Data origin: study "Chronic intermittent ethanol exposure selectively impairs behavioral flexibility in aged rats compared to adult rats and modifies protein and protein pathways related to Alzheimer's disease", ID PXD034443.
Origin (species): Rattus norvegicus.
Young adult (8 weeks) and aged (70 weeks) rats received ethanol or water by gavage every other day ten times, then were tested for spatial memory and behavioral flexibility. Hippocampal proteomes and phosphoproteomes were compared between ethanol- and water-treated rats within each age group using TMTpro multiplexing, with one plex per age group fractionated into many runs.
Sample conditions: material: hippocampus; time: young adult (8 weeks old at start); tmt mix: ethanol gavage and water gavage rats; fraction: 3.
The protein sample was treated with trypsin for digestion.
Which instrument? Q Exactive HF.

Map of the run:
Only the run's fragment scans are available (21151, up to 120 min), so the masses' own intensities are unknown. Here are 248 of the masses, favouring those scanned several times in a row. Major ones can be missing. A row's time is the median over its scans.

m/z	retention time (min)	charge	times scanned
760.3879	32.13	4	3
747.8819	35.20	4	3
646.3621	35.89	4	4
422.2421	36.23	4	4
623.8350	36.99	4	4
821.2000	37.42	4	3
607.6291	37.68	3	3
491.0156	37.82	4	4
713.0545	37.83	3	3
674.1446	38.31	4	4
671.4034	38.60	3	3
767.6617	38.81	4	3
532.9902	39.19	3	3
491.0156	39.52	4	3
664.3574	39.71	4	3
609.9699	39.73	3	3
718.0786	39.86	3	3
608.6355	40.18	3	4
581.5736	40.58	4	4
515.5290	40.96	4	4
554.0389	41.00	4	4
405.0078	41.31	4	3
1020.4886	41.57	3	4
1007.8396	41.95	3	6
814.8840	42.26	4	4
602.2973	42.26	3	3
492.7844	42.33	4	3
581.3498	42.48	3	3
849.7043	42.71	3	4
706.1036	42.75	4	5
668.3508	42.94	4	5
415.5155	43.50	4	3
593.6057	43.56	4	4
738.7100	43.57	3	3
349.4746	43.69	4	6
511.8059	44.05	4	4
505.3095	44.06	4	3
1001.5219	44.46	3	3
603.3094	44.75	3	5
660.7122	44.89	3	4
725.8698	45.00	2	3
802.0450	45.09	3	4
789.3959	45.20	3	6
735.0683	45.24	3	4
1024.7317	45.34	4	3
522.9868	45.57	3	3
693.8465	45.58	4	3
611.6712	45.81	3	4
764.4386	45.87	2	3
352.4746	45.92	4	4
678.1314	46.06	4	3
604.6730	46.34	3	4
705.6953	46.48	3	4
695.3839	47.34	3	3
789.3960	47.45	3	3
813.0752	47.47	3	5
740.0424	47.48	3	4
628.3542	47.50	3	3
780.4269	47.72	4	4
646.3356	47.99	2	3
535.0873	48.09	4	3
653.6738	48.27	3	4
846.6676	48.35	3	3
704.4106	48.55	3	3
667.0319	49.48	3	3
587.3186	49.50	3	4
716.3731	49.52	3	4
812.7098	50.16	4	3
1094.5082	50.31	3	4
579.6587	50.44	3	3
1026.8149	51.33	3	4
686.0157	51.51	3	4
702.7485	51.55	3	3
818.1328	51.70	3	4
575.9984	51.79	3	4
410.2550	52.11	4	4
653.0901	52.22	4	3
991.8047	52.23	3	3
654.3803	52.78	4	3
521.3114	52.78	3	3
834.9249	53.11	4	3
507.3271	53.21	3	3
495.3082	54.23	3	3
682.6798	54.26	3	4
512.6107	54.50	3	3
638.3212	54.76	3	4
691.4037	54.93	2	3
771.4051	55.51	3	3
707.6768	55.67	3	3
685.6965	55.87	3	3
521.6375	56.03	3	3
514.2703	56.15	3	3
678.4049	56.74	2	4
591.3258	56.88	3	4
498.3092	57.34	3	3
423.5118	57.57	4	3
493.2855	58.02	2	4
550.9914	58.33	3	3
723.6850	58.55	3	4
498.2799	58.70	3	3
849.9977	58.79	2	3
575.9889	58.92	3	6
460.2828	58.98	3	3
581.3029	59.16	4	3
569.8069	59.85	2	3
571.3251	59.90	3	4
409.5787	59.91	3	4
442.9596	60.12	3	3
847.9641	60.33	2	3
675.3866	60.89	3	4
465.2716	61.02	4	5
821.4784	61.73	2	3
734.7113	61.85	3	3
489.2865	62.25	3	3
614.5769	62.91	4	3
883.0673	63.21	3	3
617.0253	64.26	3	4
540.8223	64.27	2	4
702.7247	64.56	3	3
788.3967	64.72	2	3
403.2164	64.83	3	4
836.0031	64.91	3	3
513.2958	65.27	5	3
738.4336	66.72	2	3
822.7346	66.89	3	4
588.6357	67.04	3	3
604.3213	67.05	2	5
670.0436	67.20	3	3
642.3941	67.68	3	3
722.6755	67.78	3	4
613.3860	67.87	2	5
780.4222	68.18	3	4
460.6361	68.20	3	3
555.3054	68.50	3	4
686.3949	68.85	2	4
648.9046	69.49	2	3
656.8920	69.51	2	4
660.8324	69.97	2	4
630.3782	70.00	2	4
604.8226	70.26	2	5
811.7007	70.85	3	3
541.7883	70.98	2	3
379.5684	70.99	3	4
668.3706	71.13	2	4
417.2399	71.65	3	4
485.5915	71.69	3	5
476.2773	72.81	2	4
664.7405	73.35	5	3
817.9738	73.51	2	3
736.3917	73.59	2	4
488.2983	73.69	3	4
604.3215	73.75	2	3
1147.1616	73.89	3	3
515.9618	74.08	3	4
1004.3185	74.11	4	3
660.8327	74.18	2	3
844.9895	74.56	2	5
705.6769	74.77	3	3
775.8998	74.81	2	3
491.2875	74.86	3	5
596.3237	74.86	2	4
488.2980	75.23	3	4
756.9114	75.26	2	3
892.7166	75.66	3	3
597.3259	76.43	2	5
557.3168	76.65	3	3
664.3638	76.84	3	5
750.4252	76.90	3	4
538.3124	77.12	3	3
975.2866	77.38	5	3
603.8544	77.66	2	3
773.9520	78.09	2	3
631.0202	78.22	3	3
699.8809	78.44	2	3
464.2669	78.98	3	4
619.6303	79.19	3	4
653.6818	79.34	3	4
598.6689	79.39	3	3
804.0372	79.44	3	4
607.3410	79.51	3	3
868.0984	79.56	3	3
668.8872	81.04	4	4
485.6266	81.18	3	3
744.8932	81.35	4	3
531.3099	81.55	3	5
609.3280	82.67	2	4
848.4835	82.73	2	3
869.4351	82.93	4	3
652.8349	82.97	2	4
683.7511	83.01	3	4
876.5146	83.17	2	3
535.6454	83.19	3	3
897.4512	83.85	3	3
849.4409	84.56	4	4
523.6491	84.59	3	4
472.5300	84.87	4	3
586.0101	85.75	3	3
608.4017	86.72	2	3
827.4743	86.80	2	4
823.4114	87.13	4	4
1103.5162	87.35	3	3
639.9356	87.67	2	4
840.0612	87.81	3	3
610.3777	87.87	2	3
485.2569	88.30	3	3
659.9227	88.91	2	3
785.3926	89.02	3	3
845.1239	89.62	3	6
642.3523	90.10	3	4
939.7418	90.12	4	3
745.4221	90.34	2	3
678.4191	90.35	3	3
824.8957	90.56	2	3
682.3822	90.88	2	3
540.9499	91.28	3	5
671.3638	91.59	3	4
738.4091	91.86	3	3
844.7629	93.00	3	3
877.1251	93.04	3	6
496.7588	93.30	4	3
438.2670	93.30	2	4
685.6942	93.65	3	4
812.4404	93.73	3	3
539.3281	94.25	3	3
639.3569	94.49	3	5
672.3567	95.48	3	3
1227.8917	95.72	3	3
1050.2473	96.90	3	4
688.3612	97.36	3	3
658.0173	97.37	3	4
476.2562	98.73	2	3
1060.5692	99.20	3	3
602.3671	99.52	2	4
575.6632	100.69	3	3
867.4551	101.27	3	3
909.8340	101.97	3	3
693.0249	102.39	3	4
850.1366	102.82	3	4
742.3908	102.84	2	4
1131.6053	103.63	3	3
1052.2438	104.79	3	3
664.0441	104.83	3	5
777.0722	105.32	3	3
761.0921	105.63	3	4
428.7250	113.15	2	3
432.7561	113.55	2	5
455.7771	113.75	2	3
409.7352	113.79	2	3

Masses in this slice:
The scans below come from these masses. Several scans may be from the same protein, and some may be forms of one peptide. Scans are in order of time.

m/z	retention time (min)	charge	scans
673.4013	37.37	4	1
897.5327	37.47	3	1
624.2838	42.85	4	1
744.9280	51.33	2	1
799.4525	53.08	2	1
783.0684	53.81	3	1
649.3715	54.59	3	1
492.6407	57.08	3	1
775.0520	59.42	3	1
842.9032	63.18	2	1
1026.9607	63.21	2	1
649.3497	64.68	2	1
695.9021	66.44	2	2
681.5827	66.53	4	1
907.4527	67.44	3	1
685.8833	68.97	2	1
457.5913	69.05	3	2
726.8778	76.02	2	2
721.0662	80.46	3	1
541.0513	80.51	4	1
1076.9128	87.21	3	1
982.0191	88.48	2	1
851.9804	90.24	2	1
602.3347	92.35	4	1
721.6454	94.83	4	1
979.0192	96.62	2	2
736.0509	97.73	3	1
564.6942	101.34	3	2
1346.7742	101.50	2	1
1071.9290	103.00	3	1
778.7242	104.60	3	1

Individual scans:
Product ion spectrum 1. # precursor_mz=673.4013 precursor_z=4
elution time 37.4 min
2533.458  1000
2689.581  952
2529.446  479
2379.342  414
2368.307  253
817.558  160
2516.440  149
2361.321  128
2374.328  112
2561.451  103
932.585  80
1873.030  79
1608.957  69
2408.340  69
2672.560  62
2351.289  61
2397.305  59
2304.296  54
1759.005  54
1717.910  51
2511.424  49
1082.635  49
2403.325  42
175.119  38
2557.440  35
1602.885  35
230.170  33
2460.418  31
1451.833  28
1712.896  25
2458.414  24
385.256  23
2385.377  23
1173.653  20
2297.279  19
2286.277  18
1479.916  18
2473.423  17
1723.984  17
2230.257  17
Annotated peaks:
y4 817.56
y5 932.59
y8 1608.96
b7 1759.01
b4 1082.64
y1 175.12
y3 385.26
b10-H2O 2385.38
y7 1479.92
y9 1723.98
Peptide call: (tmtpro)-TK(tmtpro)EDEK(tmtpro)DDK(tmtpro)PIR
How sure: fairly high, 90%

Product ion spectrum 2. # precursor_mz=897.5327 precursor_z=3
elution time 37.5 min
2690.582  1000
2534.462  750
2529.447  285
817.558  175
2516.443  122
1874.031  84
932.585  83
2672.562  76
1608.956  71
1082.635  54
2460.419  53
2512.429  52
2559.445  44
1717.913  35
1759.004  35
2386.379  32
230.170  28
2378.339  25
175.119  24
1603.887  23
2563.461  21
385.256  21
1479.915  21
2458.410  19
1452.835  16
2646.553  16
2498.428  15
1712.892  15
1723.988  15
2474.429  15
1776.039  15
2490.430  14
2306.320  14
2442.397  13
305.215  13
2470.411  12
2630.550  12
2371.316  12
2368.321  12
The same neutral mass as scan 1, at another charge and at about the same time. The peaks in common include that scan's b7, y1, y3, y4, y5, y7, y8 and y9.
Annotated peaks:
precursor 2690.58
y4 817.56
b8 1874.03
y5 932.59
y8 1608.96
b4 1082.64
b7 1759.00
b10-NH3 2386.38
y1 175.12
y3 385.26
y7 1479.92
y9 1723.99
b9 2306.32
whole tag 305.22
Peptide call: (tmtpro)-TK(tmtpro)EDEK(tmtpro)DDK(tmtpro)PIR
How sure: high, 99%

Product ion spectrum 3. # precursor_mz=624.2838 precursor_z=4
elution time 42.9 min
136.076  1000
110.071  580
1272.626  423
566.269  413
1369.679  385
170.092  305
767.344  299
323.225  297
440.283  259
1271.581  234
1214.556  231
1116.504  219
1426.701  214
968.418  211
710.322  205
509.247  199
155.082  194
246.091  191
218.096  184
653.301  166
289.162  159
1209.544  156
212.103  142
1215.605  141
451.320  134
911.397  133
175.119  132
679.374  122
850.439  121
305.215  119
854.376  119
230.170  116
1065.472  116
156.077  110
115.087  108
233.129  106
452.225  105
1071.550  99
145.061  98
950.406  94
Annotated peaks:
imm(Y) 136.08
y6 566.27
y9 767.34
y12 968.42
y8 710.32
y5 509.25
int GP 155.08
int MGG 246.09
y7 653.30
y3 289.16
int GGP 212.10
y11 911.40
y1 175.12
whole tag 305.22
y10 854.38
y13 1065.47
y4 452.23
int GS 145.06
y12-H2O 950.41
Peptide call: (tmtpro)-NMGGPYGGGNYGPGGSGGSGGYGGR
How sure: high, 99%

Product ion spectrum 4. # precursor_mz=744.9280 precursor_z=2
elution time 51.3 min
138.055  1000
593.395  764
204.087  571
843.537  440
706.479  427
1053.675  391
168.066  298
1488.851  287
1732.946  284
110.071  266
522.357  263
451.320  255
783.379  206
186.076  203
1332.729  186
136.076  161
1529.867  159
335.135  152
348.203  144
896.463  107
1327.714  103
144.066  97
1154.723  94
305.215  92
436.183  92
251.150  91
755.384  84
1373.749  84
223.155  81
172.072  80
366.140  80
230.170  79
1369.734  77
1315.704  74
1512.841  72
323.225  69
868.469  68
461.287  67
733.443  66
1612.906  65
Annotated peaks:
y3 593.40
y5 843.54
y4 706.48
y7 1053.68
precursor 1488.85
imm(H) 110.07
y2 522.36
y1 451.32
b7 783.38
imm(Y) 136.08
b3 335.14
int PLH 348.20
b8 896.46
y8 1154.72
whole tag 305.22
b4 436.18
int LH 251.15
a7 755.38
int LH-CO 223.16
b2 172.07
a8 868.47
int PLHI 461.29
Peptide call: NGYTPLHIAAK(tmtpro)
How sure: high, 99%

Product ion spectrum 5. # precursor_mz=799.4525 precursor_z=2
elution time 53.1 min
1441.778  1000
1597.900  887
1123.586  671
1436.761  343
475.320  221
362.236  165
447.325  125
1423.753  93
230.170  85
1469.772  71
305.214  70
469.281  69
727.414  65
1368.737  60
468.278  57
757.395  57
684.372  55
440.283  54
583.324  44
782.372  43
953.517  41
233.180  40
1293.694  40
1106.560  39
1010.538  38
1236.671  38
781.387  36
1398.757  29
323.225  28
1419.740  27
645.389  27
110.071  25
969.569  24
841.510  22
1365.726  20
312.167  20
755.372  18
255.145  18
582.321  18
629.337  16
Annotated peaks:
precursor 1597.90
y13 1123.59
b2 475.32
b1 362.24
a2 447.33
whole tag 305.21
y9 757.40
y11 953.52
y13-NH3 1106.56
y12 1010.54
y14 1236.67
b4 645.39
b8 969.57
b6 841.51
y3-NH3 312.17
y2-NH3 255.15
y7 629.34
Peptide call: (tmtpro)-GIP(ox)GPVGAAGATGPR
How sure: low, 40%
Next best: none of these (low, 60%)

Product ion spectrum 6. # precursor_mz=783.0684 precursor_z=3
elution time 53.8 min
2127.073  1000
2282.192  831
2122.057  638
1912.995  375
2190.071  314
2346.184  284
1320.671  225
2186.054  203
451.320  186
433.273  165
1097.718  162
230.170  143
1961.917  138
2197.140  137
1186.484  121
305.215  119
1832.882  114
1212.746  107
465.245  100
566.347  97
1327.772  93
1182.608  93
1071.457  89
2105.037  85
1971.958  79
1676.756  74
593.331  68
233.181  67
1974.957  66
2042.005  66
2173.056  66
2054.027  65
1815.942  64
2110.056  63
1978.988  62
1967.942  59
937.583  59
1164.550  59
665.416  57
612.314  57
Annotated peaks:
y1 451.32
y4 1097.72
b7-CH4SO 1186.48
whole tag 305.22
b10-CH4SO 1832.88
y5 1212.75
b1 465.25
y2 566.35
y6 1327.77
b6-CH4SO 1071.46
y3 665.42
b2 612.31
Peptide call: (tmtpro)-C(cam)FC(cam)M(ox)TDDK(tmtpro)VDK(tmtpro)
How sure: fairly high, 85%
Next best: none of these (very low, 15%)

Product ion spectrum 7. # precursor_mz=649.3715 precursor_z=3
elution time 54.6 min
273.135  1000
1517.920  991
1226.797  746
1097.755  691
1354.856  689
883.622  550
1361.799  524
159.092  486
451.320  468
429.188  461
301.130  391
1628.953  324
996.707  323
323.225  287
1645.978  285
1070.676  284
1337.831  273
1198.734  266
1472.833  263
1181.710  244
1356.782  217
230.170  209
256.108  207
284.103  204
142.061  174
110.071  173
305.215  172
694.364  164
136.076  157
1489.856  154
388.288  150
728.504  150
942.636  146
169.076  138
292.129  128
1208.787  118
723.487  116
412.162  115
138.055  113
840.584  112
Annotated peaks:
a2 273.14
y7 1517.92
y5 1226.80
y4 1097.76
y6 1354.86
y2 883.62
imm(W) 159.09
y1 451.32
b3 429.19
b2 301.13
y8-NH3 1628.95
y3 996.71
y8 1645.98
y6-NH3 1337.83
b2-NH3 284.10
whole tag 305.22
imm(Y) 136.08
int QY 292.13
y5-H2O 1208.79
b3-NH3 412.16
Peptide call: NWQYQETIK(tmtpro)K(tmtpro)
How sure: high, 99%

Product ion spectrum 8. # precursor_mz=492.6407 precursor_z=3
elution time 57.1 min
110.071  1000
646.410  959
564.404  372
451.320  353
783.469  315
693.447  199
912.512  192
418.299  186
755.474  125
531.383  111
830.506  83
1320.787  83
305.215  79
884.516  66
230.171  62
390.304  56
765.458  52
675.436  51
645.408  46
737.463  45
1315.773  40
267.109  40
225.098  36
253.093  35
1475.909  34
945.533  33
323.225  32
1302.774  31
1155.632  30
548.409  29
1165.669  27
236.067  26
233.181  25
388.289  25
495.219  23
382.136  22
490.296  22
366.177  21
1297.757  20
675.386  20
Annotated peaks:
imm(H) 110.07
b3 646.41
y2 564.40
y1 451.32
b4 783.47
y3 693.45
b5 912.51
b1 418.30
a4 755.47
b2 531.38
y4 830.51
whole tag 305.22
a5 884.52
a1 390.30
b4-H2O 765.46
y3-H2O 675.44
int HE 267.11
int DH-CO 225.10
int DH 253.09
precursor 1475.91
y5 945.53
int IDHE 495.22
int DHE 382.14
int IDH 366.18
Peptide call: (tmtpro)-IIDHELK(tmtpro)
How sure: high, 99%

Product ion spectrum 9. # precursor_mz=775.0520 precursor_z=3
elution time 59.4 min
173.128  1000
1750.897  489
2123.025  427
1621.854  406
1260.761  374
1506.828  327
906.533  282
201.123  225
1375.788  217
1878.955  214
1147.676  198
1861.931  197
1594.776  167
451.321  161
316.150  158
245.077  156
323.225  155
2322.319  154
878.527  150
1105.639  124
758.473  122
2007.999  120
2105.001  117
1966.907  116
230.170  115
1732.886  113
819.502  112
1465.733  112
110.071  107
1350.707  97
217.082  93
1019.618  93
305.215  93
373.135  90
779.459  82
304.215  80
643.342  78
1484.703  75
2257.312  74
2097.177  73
Annotated peaks:
a2 173.13
y12 1750.90
y15 2123.03
y11 1621.85
y8 1260.76
y10 1506.83
y5 906.53
b2 201.12
y9 1375.79
y13 1878.96
y7 1147.68
y13-NH3 1861.93
y1 451.32
b3 316.15
int DE 245.08
y14 2008.00
y15-H2O 2105.00
y12-H2O 1732.89
y4 819.50
int DE-CO 217.08
y6 1019.62
whole tag 305.22
int DEQ 373.14
y2++ 304.22
Peptide call: TVDEQEDMDLQISPDRK(tmtpro)
How sure: high, 99%

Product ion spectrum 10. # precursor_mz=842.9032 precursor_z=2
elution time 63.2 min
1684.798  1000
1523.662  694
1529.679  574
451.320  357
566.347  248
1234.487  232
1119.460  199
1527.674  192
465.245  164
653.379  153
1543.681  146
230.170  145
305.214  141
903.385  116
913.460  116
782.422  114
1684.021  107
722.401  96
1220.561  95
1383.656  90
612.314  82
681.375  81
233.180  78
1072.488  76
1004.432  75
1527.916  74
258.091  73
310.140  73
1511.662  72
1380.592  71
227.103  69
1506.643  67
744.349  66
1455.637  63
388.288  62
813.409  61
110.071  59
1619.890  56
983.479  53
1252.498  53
Relative to scan 6, this peptide measures about 662.39 Da lighter. Shared peaks include that scan's b1, b2, y1 and y2.
Annotated peaks:
precursor 1684.80
y1 451.32
y2 566.35
b7 1234.49
b6 1119.46
b1 465.25
whole tag 305.21
b4 903.39
y5 913.46
y4 782.42
y7 1220.56
b2 612.31
y3 681.38
b5 1004.43
a3 744.35
Peptide call: (tmtpro)-C(cam)FC(cam)MTDDK(tmtpro)
How sure: high, 99%

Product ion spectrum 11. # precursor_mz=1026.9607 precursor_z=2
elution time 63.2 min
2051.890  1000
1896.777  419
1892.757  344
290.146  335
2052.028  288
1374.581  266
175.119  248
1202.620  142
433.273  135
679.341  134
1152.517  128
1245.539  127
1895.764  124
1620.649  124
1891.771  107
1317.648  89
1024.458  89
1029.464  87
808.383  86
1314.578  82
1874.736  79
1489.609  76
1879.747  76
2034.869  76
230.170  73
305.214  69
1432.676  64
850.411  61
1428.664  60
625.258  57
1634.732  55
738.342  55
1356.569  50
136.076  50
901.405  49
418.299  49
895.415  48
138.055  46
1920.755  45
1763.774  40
Annotated peaks:
y2 290.15
y11 1374.58
y1 175.12
b1 433.27
b3 679.34
b7 1152.52
y10 1245.54
y13 1620.65
b6 1024.46
y8 1029.46
b4 808.38
y12 1489.61
whole tag 305.21
b9 1428.66
y5 625.26
y6 738.34
y11-H2O 1356.57
imm(Y) 136.08
y7 901.41
b5 895.42
b12 1763.77
Peptide call: (tmtpro)-QMDESEQYLYGDDR
How sure: high, 99%

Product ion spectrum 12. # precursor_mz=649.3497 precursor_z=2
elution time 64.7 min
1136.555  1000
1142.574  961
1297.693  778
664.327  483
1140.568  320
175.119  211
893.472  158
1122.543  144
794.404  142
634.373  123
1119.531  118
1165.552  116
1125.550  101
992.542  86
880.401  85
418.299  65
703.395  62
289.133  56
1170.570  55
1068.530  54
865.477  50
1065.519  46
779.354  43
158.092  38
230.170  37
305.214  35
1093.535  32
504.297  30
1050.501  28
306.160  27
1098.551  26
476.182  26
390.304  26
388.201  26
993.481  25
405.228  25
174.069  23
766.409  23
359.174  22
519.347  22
Annotated peaks:
precursor 1297.69
y5 664.33
y1 175.12
b5 893.47
b4 794.40
b3 634.37
b6 992.54
y7 880.40
b1 418.30
y2-NH3 289.13
a5 865.48
y6 779.35
y1-NH3 158.09
whole tag 305.21
y4 504.30
y2 306.16
int TDC(cam)V 476.18
a1 390.30
y3-NH3 388.20
y3 405.23
a4 766.41
int C(cam)VV 359.17
b2 519.35
Peptide call: (tmtpro)-LTDC(cam)VVMR
How sure: high, 99%

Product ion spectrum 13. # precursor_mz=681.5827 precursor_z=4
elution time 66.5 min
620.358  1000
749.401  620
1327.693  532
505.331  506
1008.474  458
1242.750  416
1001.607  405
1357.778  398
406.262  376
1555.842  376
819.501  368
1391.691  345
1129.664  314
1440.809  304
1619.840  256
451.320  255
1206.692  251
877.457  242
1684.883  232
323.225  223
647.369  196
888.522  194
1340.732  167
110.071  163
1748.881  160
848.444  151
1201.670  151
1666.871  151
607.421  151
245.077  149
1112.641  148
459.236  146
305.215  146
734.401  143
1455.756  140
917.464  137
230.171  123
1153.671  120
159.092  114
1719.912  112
Annotated peaks:
b3 620.36
b4 749.40
b2 505.33
y8-H3PO4 1242.75
y6-H3PO4 1001.61
y9-H3PO4 1357.78
b1 406.26
y4 819.50
y7-H3PO4 1129.66
y11-H3PO4 1619.84
y1 451.32
b5 877.46
y5-H3PO4 888.52
y8 1340.73
y12-H3PO4 1748.88
y2 607.42
int DE 245.08
whole tag 305.22
y9 1455.76
Peptide call: (tmtpro)-TVDEQEDM(ox)DLQIS(ph)PDRK(tmtpro)
How sure: high, 99%

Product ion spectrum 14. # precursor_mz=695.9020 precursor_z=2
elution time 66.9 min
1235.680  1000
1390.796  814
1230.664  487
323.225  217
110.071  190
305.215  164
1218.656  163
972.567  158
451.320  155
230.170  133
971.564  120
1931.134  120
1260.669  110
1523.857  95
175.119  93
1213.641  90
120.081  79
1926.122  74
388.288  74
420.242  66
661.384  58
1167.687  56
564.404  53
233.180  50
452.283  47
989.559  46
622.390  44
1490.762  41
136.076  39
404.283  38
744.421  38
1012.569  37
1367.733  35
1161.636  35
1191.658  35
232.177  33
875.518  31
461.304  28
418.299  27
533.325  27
Annotated peaks:
precursor 1390.80
whole tag 305.22
y8 971.56
y1 175.12
b1 420.24
b3 661.38
b6 989.56
b4-H2O 744.42
b5 875.52
b2 533.33
Peptide call: (tmtpro)-DLQTLNLNR
How sure: fairly high, 90%

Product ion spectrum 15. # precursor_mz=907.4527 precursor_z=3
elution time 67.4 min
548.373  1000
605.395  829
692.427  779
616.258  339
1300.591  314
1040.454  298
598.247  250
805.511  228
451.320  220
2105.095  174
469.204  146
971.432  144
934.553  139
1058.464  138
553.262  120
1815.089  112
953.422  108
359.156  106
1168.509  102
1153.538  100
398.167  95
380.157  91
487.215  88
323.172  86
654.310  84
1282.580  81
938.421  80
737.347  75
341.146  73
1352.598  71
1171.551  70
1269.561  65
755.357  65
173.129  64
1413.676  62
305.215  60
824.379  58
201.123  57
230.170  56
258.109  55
Annotated peaks:
y2 548.37
y3 605.40
y4 692.43
b7 616.26
b7-H2O 598.25
y5 805.51
y1 451.32
y17 2105.10
b6-H2O 469.20
y6 934.55
int PPQTE 553.26
b4 359.16
b12 1168.51
b5-H2O 398.17
b6 487.22
int PPQ 323.17
int PPQTET 654.31
b10 938.42
b4-H2O 341.15
b14-H2O 1352.60
b13 1269.56
int SL-CO 173.13
whole tag 305.22
int SL 201.12
b3 258.11
Peptide call: EGATGAEPPQTETTSESLELSGPK(tmtpro)
How sure: high, 99%

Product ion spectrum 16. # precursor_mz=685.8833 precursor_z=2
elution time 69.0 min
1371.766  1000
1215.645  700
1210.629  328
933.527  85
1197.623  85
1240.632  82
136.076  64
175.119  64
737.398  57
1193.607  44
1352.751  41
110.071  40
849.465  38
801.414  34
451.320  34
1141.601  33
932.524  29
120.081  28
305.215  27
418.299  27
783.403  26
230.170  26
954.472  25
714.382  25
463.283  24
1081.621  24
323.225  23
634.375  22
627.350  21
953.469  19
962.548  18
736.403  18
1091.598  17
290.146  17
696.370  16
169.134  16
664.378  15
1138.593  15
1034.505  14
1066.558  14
Annotated peaks:
y1 175.12
y6 737.40
b5 849.47
imm(F) 120.08
whole tag 305.22
b1 418.30
b3 634.38
y8 953.47
b6 962.55
Peptide call: (tmtpro)-LSESQLSFR
How sure: fairly high, 90%

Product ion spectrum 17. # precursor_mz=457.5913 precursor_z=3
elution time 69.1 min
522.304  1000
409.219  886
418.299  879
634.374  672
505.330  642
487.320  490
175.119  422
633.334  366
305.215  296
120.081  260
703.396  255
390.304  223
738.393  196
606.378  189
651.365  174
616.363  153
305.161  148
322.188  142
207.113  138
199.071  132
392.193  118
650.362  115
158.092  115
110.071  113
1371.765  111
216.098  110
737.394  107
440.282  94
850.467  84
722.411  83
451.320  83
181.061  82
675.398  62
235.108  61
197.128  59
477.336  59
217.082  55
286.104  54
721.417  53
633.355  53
Same neutral mass as scan 16, in a different charge state and at about the same time. The peaks in common include that scan's b1, b3, y1 and y6.
Annotated peaks:
y4 522.30
y3 409.22
b1 418.30
b3 634.37
b2 505.33
b2-H2O 487.32
y1 175.12
y5-NH3 633.33
whole tag 305.22
imm(F) 120.08
b4-H2O 703.40
a1 390.30
a3 606.38
b3-H2O 616.36
y2-NH3 305.16
y2 322.19
int SF-CO 207.11
int SE-H2O 199.07
y3-NH3 392.19
y5 650.36
y1-NH3 158.09
int SQ 216.10
y6 737.39
int SF 235.11
a2 477.34
int SE 217.08
Peptide call: (tmtpro)-LSESQLSFR
How sure: high, 99%

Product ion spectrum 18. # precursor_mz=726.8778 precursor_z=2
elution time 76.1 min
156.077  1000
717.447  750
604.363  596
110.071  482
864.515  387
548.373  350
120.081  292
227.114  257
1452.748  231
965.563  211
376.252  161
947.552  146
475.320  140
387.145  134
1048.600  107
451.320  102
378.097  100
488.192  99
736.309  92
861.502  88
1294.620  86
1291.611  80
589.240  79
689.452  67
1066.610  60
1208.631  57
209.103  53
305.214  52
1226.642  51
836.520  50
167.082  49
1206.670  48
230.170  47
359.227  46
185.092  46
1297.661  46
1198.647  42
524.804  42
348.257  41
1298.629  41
Annotated peaks:
y1 156.08
b4 717.45
b3 604.36
imm(H) 110.07
b5 864.52
imm(F) 120.08
y2 227.11
precursor 1452.75
b6 965.56
b1 376.25
b6-H2O 947.55
b2 475.32
y3 387.15
b7-H2O 1048.60
y4 488.19
y6 736.31
y5 589.24
a4 689.45
b7 1066.61
b8-H2O 1208.63
y2-H2O 209.10
whole tag 305.21
b8 1226.64
a5 836.52
a8 1198.65
a1 348.26
Peptide call: (tmtpro)-AVEIFTTC(cam)AH
How sure: high, 99%

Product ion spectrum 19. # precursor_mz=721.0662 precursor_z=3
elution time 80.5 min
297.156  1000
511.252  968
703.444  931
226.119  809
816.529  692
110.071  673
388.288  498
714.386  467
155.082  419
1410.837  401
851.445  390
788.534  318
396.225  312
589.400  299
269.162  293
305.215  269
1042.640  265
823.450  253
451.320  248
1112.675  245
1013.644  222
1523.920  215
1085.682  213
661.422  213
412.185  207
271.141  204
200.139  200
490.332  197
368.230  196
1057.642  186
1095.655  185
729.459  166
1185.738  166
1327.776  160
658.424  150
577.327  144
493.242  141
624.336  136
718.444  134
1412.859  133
Annotated peaks:
imm(H) 110.07
b4 714.39
b5 851.45
whole tag 305.22
a5 823.45
y1 451.32
b3 577.33
Peptide call: (tmtpro)-SGQHHIFSFFAFK(tmtpro)
How sure: fairly high, 90%

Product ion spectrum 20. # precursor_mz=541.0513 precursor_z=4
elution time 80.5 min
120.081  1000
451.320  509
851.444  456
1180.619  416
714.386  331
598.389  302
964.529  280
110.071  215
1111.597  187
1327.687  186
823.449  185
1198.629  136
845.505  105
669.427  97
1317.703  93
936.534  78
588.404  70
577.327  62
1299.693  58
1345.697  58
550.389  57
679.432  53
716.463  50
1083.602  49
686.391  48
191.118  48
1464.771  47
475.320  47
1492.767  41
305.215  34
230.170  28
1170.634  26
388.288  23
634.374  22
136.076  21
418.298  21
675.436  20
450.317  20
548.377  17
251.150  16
The same neutral mass as scan 19, at another charge and at about the same time. Shared peaks include that scan's b3, b4, b5 and y1.
Annotated peaks:
imm(F) 120.08
y1 451.32
b5 851.44
b8-H2O 1180.62
b4 714.39
y2 598.39
b6 964.53
imm(H) 110.07
b7 1111.60
b9-H2O 1327.69
a5 823.45
b8 1198.63
y3 669.43
a9 1317.70
a6 936.53
b3 577.33
b9 1345.70
a7 1083.60
a4 686.39
a10 1464.77
b10 1492.77
whole tag 305.22
a8 1170.63
int HI 251.15
Peptide call: (tmtpro)-SGQHHIFSFFAFK(tmtpro)
How sure: high, 99%

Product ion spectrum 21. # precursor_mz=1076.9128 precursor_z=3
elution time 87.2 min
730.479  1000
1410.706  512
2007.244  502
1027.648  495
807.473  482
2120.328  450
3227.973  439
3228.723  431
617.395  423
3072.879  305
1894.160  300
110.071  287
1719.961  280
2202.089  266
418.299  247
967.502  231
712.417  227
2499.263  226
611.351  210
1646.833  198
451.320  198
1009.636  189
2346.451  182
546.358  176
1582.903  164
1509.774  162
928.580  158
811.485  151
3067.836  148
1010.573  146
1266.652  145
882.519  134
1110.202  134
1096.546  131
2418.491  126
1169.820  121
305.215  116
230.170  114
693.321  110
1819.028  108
Annotated peaks:
b4 730.48
y10 1410.71
b7 1027.65
y4 807.47
precursor 3228.72
b3 617.40
imm(H) 110.07
b13 1719.96
y17 2202.09
b1 418.30
y5 967.50
y20 2499.26
y2 611.35
y12 1646.83
y1 451.32
b7-H2O 1009.64
b2 546.36
b12 1582.90
y11 1509.77
b6 928.58
y8 1266.65
y6 1096.55
whole tag 305.22
int PVTEEH 693.32
b14 1819.03
Peptide call: (tmtpro)-IQALPTVPVTEEHVGSGLEC(cam)PVC(cam)K(tmtpro)
How sure: high, 99%

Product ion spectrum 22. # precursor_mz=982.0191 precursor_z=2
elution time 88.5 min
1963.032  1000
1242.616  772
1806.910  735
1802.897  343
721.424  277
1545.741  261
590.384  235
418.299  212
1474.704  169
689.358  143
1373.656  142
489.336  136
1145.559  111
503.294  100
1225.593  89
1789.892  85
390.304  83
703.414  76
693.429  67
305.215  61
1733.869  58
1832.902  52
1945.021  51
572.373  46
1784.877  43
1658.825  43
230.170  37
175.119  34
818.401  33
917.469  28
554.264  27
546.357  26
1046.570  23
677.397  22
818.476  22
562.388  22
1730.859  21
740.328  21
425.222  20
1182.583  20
Annotated peaks:
precursor 1963.03
y12 1242.62
b4 721.42
y15 1545.74
b3 590.38
b1 418.30
y14 1474.70
y7 689.36
y13 1373.66
b2 489.34
y11 1145.56
y5 503.29
y12-NH3 1225.59
a1 390.30
b4-H2O 703.41
a4 693.43
whole tag 305.22
b3-H2O 572.37
y1 175.12
y8 818.40
y9 917.47
int PPMVE 554.26
b7 1046.57
b5 818.48
a3 562.39
int PPMV 425.22
Peptide call: (tmtpro)-LATMPPMVEGEGLASR
How sure: high, 99%

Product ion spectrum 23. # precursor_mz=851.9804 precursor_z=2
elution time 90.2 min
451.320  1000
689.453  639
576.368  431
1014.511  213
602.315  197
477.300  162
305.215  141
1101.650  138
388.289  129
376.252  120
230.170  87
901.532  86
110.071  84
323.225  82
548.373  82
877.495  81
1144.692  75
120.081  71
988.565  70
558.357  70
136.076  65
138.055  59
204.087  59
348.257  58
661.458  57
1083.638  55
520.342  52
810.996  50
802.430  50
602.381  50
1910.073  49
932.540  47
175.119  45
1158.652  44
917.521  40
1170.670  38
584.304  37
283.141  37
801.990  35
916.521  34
Annotated peaks:
y1 451.32
b4 689.45
b3 576.37
y6 1014.51
y2 602.32
b2 477.30
whole tag 305.22
b8 1101.65
b1 376.25
b6 901.53
a3 548.37
b7 988.57
b3-H2O 558.36
a1 348.26
a4 661.46
b8-H2O 1083.64
y4 802.43
y2-H2O 584.30
Peptide call: (tmtpro)-ATVIPDSLC(triox)K(tmtpro)
How sure: fairly high, 90%

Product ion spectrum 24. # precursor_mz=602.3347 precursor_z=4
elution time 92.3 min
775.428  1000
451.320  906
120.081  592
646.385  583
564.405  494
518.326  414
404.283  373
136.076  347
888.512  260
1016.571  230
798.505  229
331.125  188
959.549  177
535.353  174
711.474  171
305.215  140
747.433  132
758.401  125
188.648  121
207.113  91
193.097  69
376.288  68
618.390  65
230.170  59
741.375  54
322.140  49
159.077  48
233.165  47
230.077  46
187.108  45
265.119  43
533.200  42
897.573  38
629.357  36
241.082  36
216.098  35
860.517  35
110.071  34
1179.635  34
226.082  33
Annotated peaks:
b4 775.43
y1 451.32
imm(F) 120.08
b3 646.39
y2 564.41
b2 518.33
b1 404.28
imm(Y) 136.08
b5 888.51
b7 1016.57
y4 798.51
int TGGD 331.13
b6 959.55
y3 711.47
whole tag 305.22
a4 747.43
b4-NH3 758.40
a1 376.29
a3 618.39
int GYT 322.14
int TG 159.08
int GGD 230.08
int VS 187.11
int YT 265.12
y5 897.57
b3-NH3 629.36
int TGG 216.10
a5 860.52
b8 1179.64
Peptide call: (tmtpro)-VNQELAGYTGGDVSFIK(tmtpro)
How sure: high, 99%

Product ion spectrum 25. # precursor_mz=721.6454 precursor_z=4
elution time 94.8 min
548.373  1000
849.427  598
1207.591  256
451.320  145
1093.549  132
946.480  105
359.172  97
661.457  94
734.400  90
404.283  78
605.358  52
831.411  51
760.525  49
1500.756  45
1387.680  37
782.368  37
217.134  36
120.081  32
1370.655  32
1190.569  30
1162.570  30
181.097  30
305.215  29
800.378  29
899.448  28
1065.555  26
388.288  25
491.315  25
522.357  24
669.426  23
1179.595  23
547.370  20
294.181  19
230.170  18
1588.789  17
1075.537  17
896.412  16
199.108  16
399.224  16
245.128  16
Annotated peaks:
y2 548.37
b5 849.43
b8 1207.59
y1 451.32
b7 1093.55
b6 946.48
int PFN 359.17
y3 661.46
b4 734.40
b1 404.28
b3 605.36
b5-H2O 831.41
y4 760.53
b11-H2O 1500.76
b10-H2O 1387.68
int PF-CO 217.13
imm(F) 120.08
b8-NH3 1190.57
int PT-H2O 181.10
whole tag 305.22
a7 1065.56
b2 491.32
a8 1179.60
b12-NH3 1588.79
b7-H2O 1075.54
int PT 199.11
int PTIS 399.22
int PF 245.13
Peptide call: (tmtpro)-VSNEDPFNPTISSSASSVVIPK(tmtpro)
How sure: high, 99%

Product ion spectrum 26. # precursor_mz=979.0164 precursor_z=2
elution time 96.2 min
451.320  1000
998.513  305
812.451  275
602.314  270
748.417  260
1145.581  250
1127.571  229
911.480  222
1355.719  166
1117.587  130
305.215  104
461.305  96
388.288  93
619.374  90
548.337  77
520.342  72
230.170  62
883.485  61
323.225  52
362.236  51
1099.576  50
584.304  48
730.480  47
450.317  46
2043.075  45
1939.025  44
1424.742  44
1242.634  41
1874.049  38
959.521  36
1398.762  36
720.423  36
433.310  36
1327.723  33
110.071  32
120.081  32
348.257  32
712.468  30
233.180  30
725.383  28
Annotated peaks:
y1 451.32
b7 998.51
y4 812.45
y2 602.31
b5 748.42
b8 1145.58
b8-H2O 1127.57
b6 911.48
b10 1355.72
a8 1117.59
whole tag 305.22
b2 461.31
b4 619.37
b3 548.34
a3 520.34
a6 883.49
b1 362.24
y2-H2O 584.30
b9 1242.63
y5 959.52
a5 720.42
a2 433.31
a10 1327.72
imm(F) 120.08
Peptide call: (tmtpro)-GVSAEYSFPLC(triox)K(tmtpro)
How sure: fairly high, 90%

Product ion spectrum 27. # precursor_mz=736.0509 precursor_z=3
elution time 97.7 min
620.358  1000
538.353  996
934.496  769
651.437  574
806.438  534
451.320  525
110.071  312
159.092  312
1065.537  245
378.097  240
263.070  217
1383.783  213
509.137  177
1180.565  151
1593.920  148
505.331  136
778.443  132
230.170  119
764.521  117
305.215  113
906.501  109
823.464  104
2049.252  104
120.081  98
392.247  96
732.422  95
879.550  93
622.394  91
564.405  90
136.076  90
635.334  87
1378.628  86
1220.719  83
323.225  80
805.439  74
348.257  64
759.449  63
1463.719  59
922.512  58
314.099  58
Annotated peaks:
b3 620.36
y2 538.35
b5 934.50
y3 651.44
b4 806.44
y1 451.32
imm(W) 159.09
b6 1065.54
int DM(ox)D 378.10
int DM(ox) 263.07
int MDM(ox)D 509.14
b7 1180.57
b2 505.33
a4 778.44
y4 764.52
whole tag 305.22
a5 906.50
b1 392.25
y5 879.55
b9-CH4SO 1378.63
Peptide call: (tmtpro)-SLDWQMDM(ox)DLLSK(tmtpro)
How sure: high, 99%

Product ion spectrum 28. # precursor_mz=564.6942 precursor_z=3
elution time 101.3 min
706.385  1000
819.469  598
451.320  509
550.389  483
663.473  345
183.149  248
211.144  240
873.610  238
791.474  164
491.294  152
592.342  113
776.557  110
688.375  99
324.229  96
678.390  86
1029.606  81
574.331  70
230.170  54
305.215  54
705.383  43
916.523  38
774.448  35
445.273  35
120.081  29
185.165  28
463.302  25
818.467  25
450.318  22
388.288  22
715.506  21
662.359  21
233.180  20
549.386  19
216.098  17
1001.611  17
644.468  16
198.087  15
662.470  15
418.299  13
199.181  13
Annotated peaks:
b3 706.39
b4 819.47
y1 451.32
y2 550.39
y3 663.47
int IP-CO 183.15
int IP 211.14
y5 873.61
a4 791.47
b1 491.29
b2 592.34
y4 776.56
b3-H2O 688.38
int IPL 324.23
a3 678.39
b6 1029.61
b2-H2O 574.33
whole tag 305.22
b5 916.52
a1 463.30
int TN 216.10
a6 1001.61
int TN-H2O 198.09
Peptide call: (tmtpro)-WTNIPLLVK(tmtpro)
How sure: high, 99%

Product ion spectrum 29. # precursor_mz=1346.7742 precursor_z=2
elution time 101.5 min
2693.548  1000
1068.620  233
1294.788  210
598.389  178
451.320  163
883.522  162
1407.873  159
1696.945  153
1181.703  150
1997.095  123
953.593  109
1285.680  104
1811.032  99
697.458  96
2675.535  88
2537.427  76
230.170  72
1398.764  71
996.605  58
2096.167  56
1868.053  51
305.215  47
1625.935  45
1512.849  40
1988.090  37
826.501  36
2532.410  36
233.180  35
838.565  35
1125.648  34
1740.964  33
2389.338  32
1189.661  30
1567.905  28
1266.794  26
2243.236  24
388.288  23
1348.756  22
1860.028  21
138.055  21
Annotated peaks:
b4 1068.62
b6 1294.79
y2 598.39
y1 451.32
y5 883.52
b7 1407.87
b9 1696.95
b5 1181.70
b3 953.59
y8 1285.68
y3 697.46
y9 1398.76
y6 996.61
whole tag 305.22
y4 826.50
b2 838.57
y7 1125.65
b8 1567.91
a6 1266.79
Peptide call: (tmtpro)-TK(tmtpro)DDIIIC(cam)EIGEVFK(tmtpro)
How sure: high, 99%

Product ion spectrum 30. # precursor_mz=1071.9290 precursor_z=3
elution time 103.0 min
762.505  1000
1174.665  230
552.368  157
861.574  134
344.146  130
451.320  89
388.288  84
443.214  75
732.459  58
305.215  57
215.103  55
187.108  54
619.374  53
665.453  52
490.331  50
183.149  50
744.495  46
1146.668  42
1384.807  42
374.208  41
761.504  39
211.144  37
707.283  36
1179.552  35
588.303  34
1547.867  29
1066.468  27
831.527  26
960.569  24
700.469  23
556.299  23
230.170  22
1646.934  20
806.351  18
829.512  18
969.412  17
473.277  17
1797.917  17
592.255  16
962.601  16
Annotated peaks:
y4 762.51
b8 1174.67
y2 552.37
y5 861.57
b3 344.15
y1 451.32
b4 443.21
int LEGK(tmtpro) 732.46
whole tag 305.22
b2 215.10
a2 187.11
int EGK(tmtpro) 619.37
y3 665.45
int GK(tmtpro) 490.33
int PI-CO 183.15
y4-H2O 744.50
a8 1146.67
b10 1384.81
int PIY 374.21
int PI 211.14
int PIYVD 588.30
b11 1547.87
int GK(tmtpro)PI 700.47
b5 556.30
b12 1646.93
int PIYV 473.28
Peptide call: DVEVLEGK(tmtpro)PIYVDC(cam)FGNLVPLTK(tmtpro)
How sure: high, 99%

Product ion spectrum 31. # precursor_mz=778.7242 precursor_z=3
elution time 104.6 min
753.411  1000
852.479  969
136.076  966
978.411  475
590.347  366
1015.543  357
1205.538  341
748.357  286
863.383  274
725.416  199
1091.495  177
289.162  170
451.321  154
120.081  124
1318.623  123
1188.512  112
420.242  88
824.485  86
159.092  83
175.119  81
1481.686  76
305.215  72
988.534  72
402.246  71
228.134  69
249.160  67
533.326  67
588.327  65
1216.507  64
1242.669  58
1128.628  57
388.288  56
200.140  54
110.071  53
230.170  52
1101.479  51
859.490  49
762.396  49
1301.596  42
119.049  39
Annotated peaks:
b4 753.41
b5 852.48
imm(Y) 136.08
y8 978.41
b3 590.35
b6 1015.54
y10 1205.54
y6 748.36
y7 863.38
a4 725.42
y9 1091.50
y3 289.16
y11 1318.62
y10-NH3 1188.51
b1 420.24
a5 824.49
imm(W) 159.09
y1 175.12
y12 1481.69
whole tag 305.22
y4 402.25
int LN 228.13
b2 533.33
y5 588.33
b8 1242.67
b7 1128.63
int LN-CO 200.14
y11-NH3 1301.60
Peptide call: (tmtpro)-DLGYVYLNIDDC(cam)WIGGR as its M+1 isotope
How sure: high, 99%

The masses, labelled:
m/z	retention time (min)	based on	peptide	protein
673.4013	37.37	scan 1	(tmtpro)-TK(tmtpro)EDEK(tmtpro)DDK(tmtpro)PIR	Psmc2
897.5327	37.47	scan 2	(tmtpro)-TK(tmtpro)EDEK(tmtpro)DDK(tmtpro)PIR	Psmc2
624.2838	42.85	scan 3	(tmtpro)-NMGGPYGGGNYGPGGSGGSGGYGGR	Hnrnpa2b1
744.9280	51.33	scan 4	NGYTPLHIAAK(tmtpro)	Ank2
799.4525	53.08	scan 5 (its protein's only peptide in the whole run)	(tmtpro)-GIP(ox)GPVGAAGATGPR (only a guess)	Col1a2, if the peptide is right (rests on one peptide)
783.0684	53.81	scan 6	(tmtpro)-C(cam)FC(cam)M(ox)TDDK(tmtpro)VDK(tmtpro)	Ank2
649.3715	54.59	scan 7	NWQYQETIK(tmtpro)K(tmtpro)	Psmd6
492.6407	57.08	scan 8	(tmtpro)-IIDHELK(tmtpro)	Kifap3
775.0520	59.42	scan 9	TVDEQEDMDLQISPDRK(tmtpro)	Ank2
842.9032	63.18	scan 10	(tmtpro)-C(cam)FC(cam)MTDDK(tmtpro)	Ank2
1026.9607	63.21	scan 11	(tmtpro)-QMDESEQYLYGDDR	Kifap3
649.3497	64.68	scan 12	(tmtpro)-LTDC(cam)VVMR	Hnrnpa2b1 (or a close relative)
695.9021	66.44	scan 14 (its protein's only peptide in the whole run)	(tmtpro)-DLQTLNLNR	Kctd3 (rests on one peptide)
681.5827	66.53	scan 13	(tmtpro)-TVDEQEDM(ox)DLQIS(ph)PDRK(tmtpro)	Ank2
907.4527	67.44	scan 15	EGATGAEPPQTETTSESLELSGPK(tmtpro)	Ank2
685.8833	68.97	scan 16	(tmtpro)-LSESQLSFR	Rbm14
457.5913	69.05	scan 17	(tmtpro)-LSESQLSFR	Rbm14
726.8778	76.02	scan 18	(tmtpro)-AVEIFTTC(cam)AH	Ipo9
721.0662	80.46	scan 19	(tmtpro)-SGQHHIFSFFAFK(tmtpro)	Ank2
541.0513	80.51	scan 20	(tmtpro)-SGQHHIFSFFAFK(tmtpro)	Ank2
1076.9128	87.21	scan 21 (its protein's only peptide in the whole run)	(tmtpro)-IQALPTVPVTEEHVGSGLEC(cam)PVC(cam)K(tmtpro)	Rnf126 (rests on one peptide)
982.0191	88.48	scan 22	(tmtpro)-LATMPPMVEGEGLASR	Ank2
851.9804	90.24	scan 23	(tmtpro)-ATVIPDSLC(triox)K(tmtpro)	Ank2
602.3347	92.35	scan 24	(tmtpro)-VNQELAGYTGGDVSFIK(tmtpro)	Samm50
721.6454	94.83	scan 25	(tmtpro)-VSNEDPFNPTISSSASSVVIPK(tmtpro)	Eps15
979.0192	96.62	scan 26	(tmtpro)-GVSAEYSFPLC(triox)K(tmtpro)	Samm50
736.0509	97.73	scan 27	(tmtpro)-SLDWQMDM(ox)DLLSK(tmtpro)	Psmd6
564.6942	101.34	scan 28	(tmtpro)-WTNIPLLVK(tmtpro)	Ipo9
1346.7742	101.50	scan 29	(tmtpro)-TK(tmtpro)DDIIIC(cam)EIGEVFK(tmtpro)	Samm50
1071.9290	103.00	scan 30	DVEVLEGK(tmtpro)PIYVDC(cam)FGNLVPLTK(tmtpro)	Ank2
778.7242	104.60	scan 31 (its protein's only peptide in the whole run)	(tmtpro)-DLGYVYLNIDDC(cam)WIGGR as its M+1 isotope	Naga (rests on one peptide)

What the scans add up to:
- Scans 3 and 12: 2 peptides of Heterogeneous nuclear ribonucleoproteins A2/B1 (Hnrnpa2b1, A7VJC2). These scans cover residues 47-54 and 326-350 of its 353 residues. 1 of the peptides could also come from a close relative.
- Scans 4, 6, 9, 10, 13, 15, 19, 20, 22, 23 and 30: 9 peptides of Ankyrin 2 (Ank2, F1M5N3). These scans cover residues 624-634, 1010-1025, 1309-1319, 1335-1370, 2080-2096, 3108-3131 and 3731-3740 of its 4017 residues.
- Scans 7 and 27: 2 peptides of 26S proteasome non-ATPase regulatory subunit 6 (Psmd6, Q6PCT9). These scans cover residues 60-72 and 363-372 of its 389 residues.
- Scans 8 and 11: 2 peptides of Kinesin-associated protein 3 (Kifap3, A0A0G2K0P1). These scans cover residues 242-248 and 736-749 of its 838 residues.
- Scans 18 and 28: 2 peptides of Importin 9 (Ipo9, D4A857). These scans cover residues 211-220 and 908-916 of its 1041 residues.
- Scans 24, 26 and 29: 3 peptides of Sorting and assembly machinery component 50 homolog (Samm50, Q6AXV4). These scans cover residues 58-72, 210-221 and 281-297 of its 469 residues.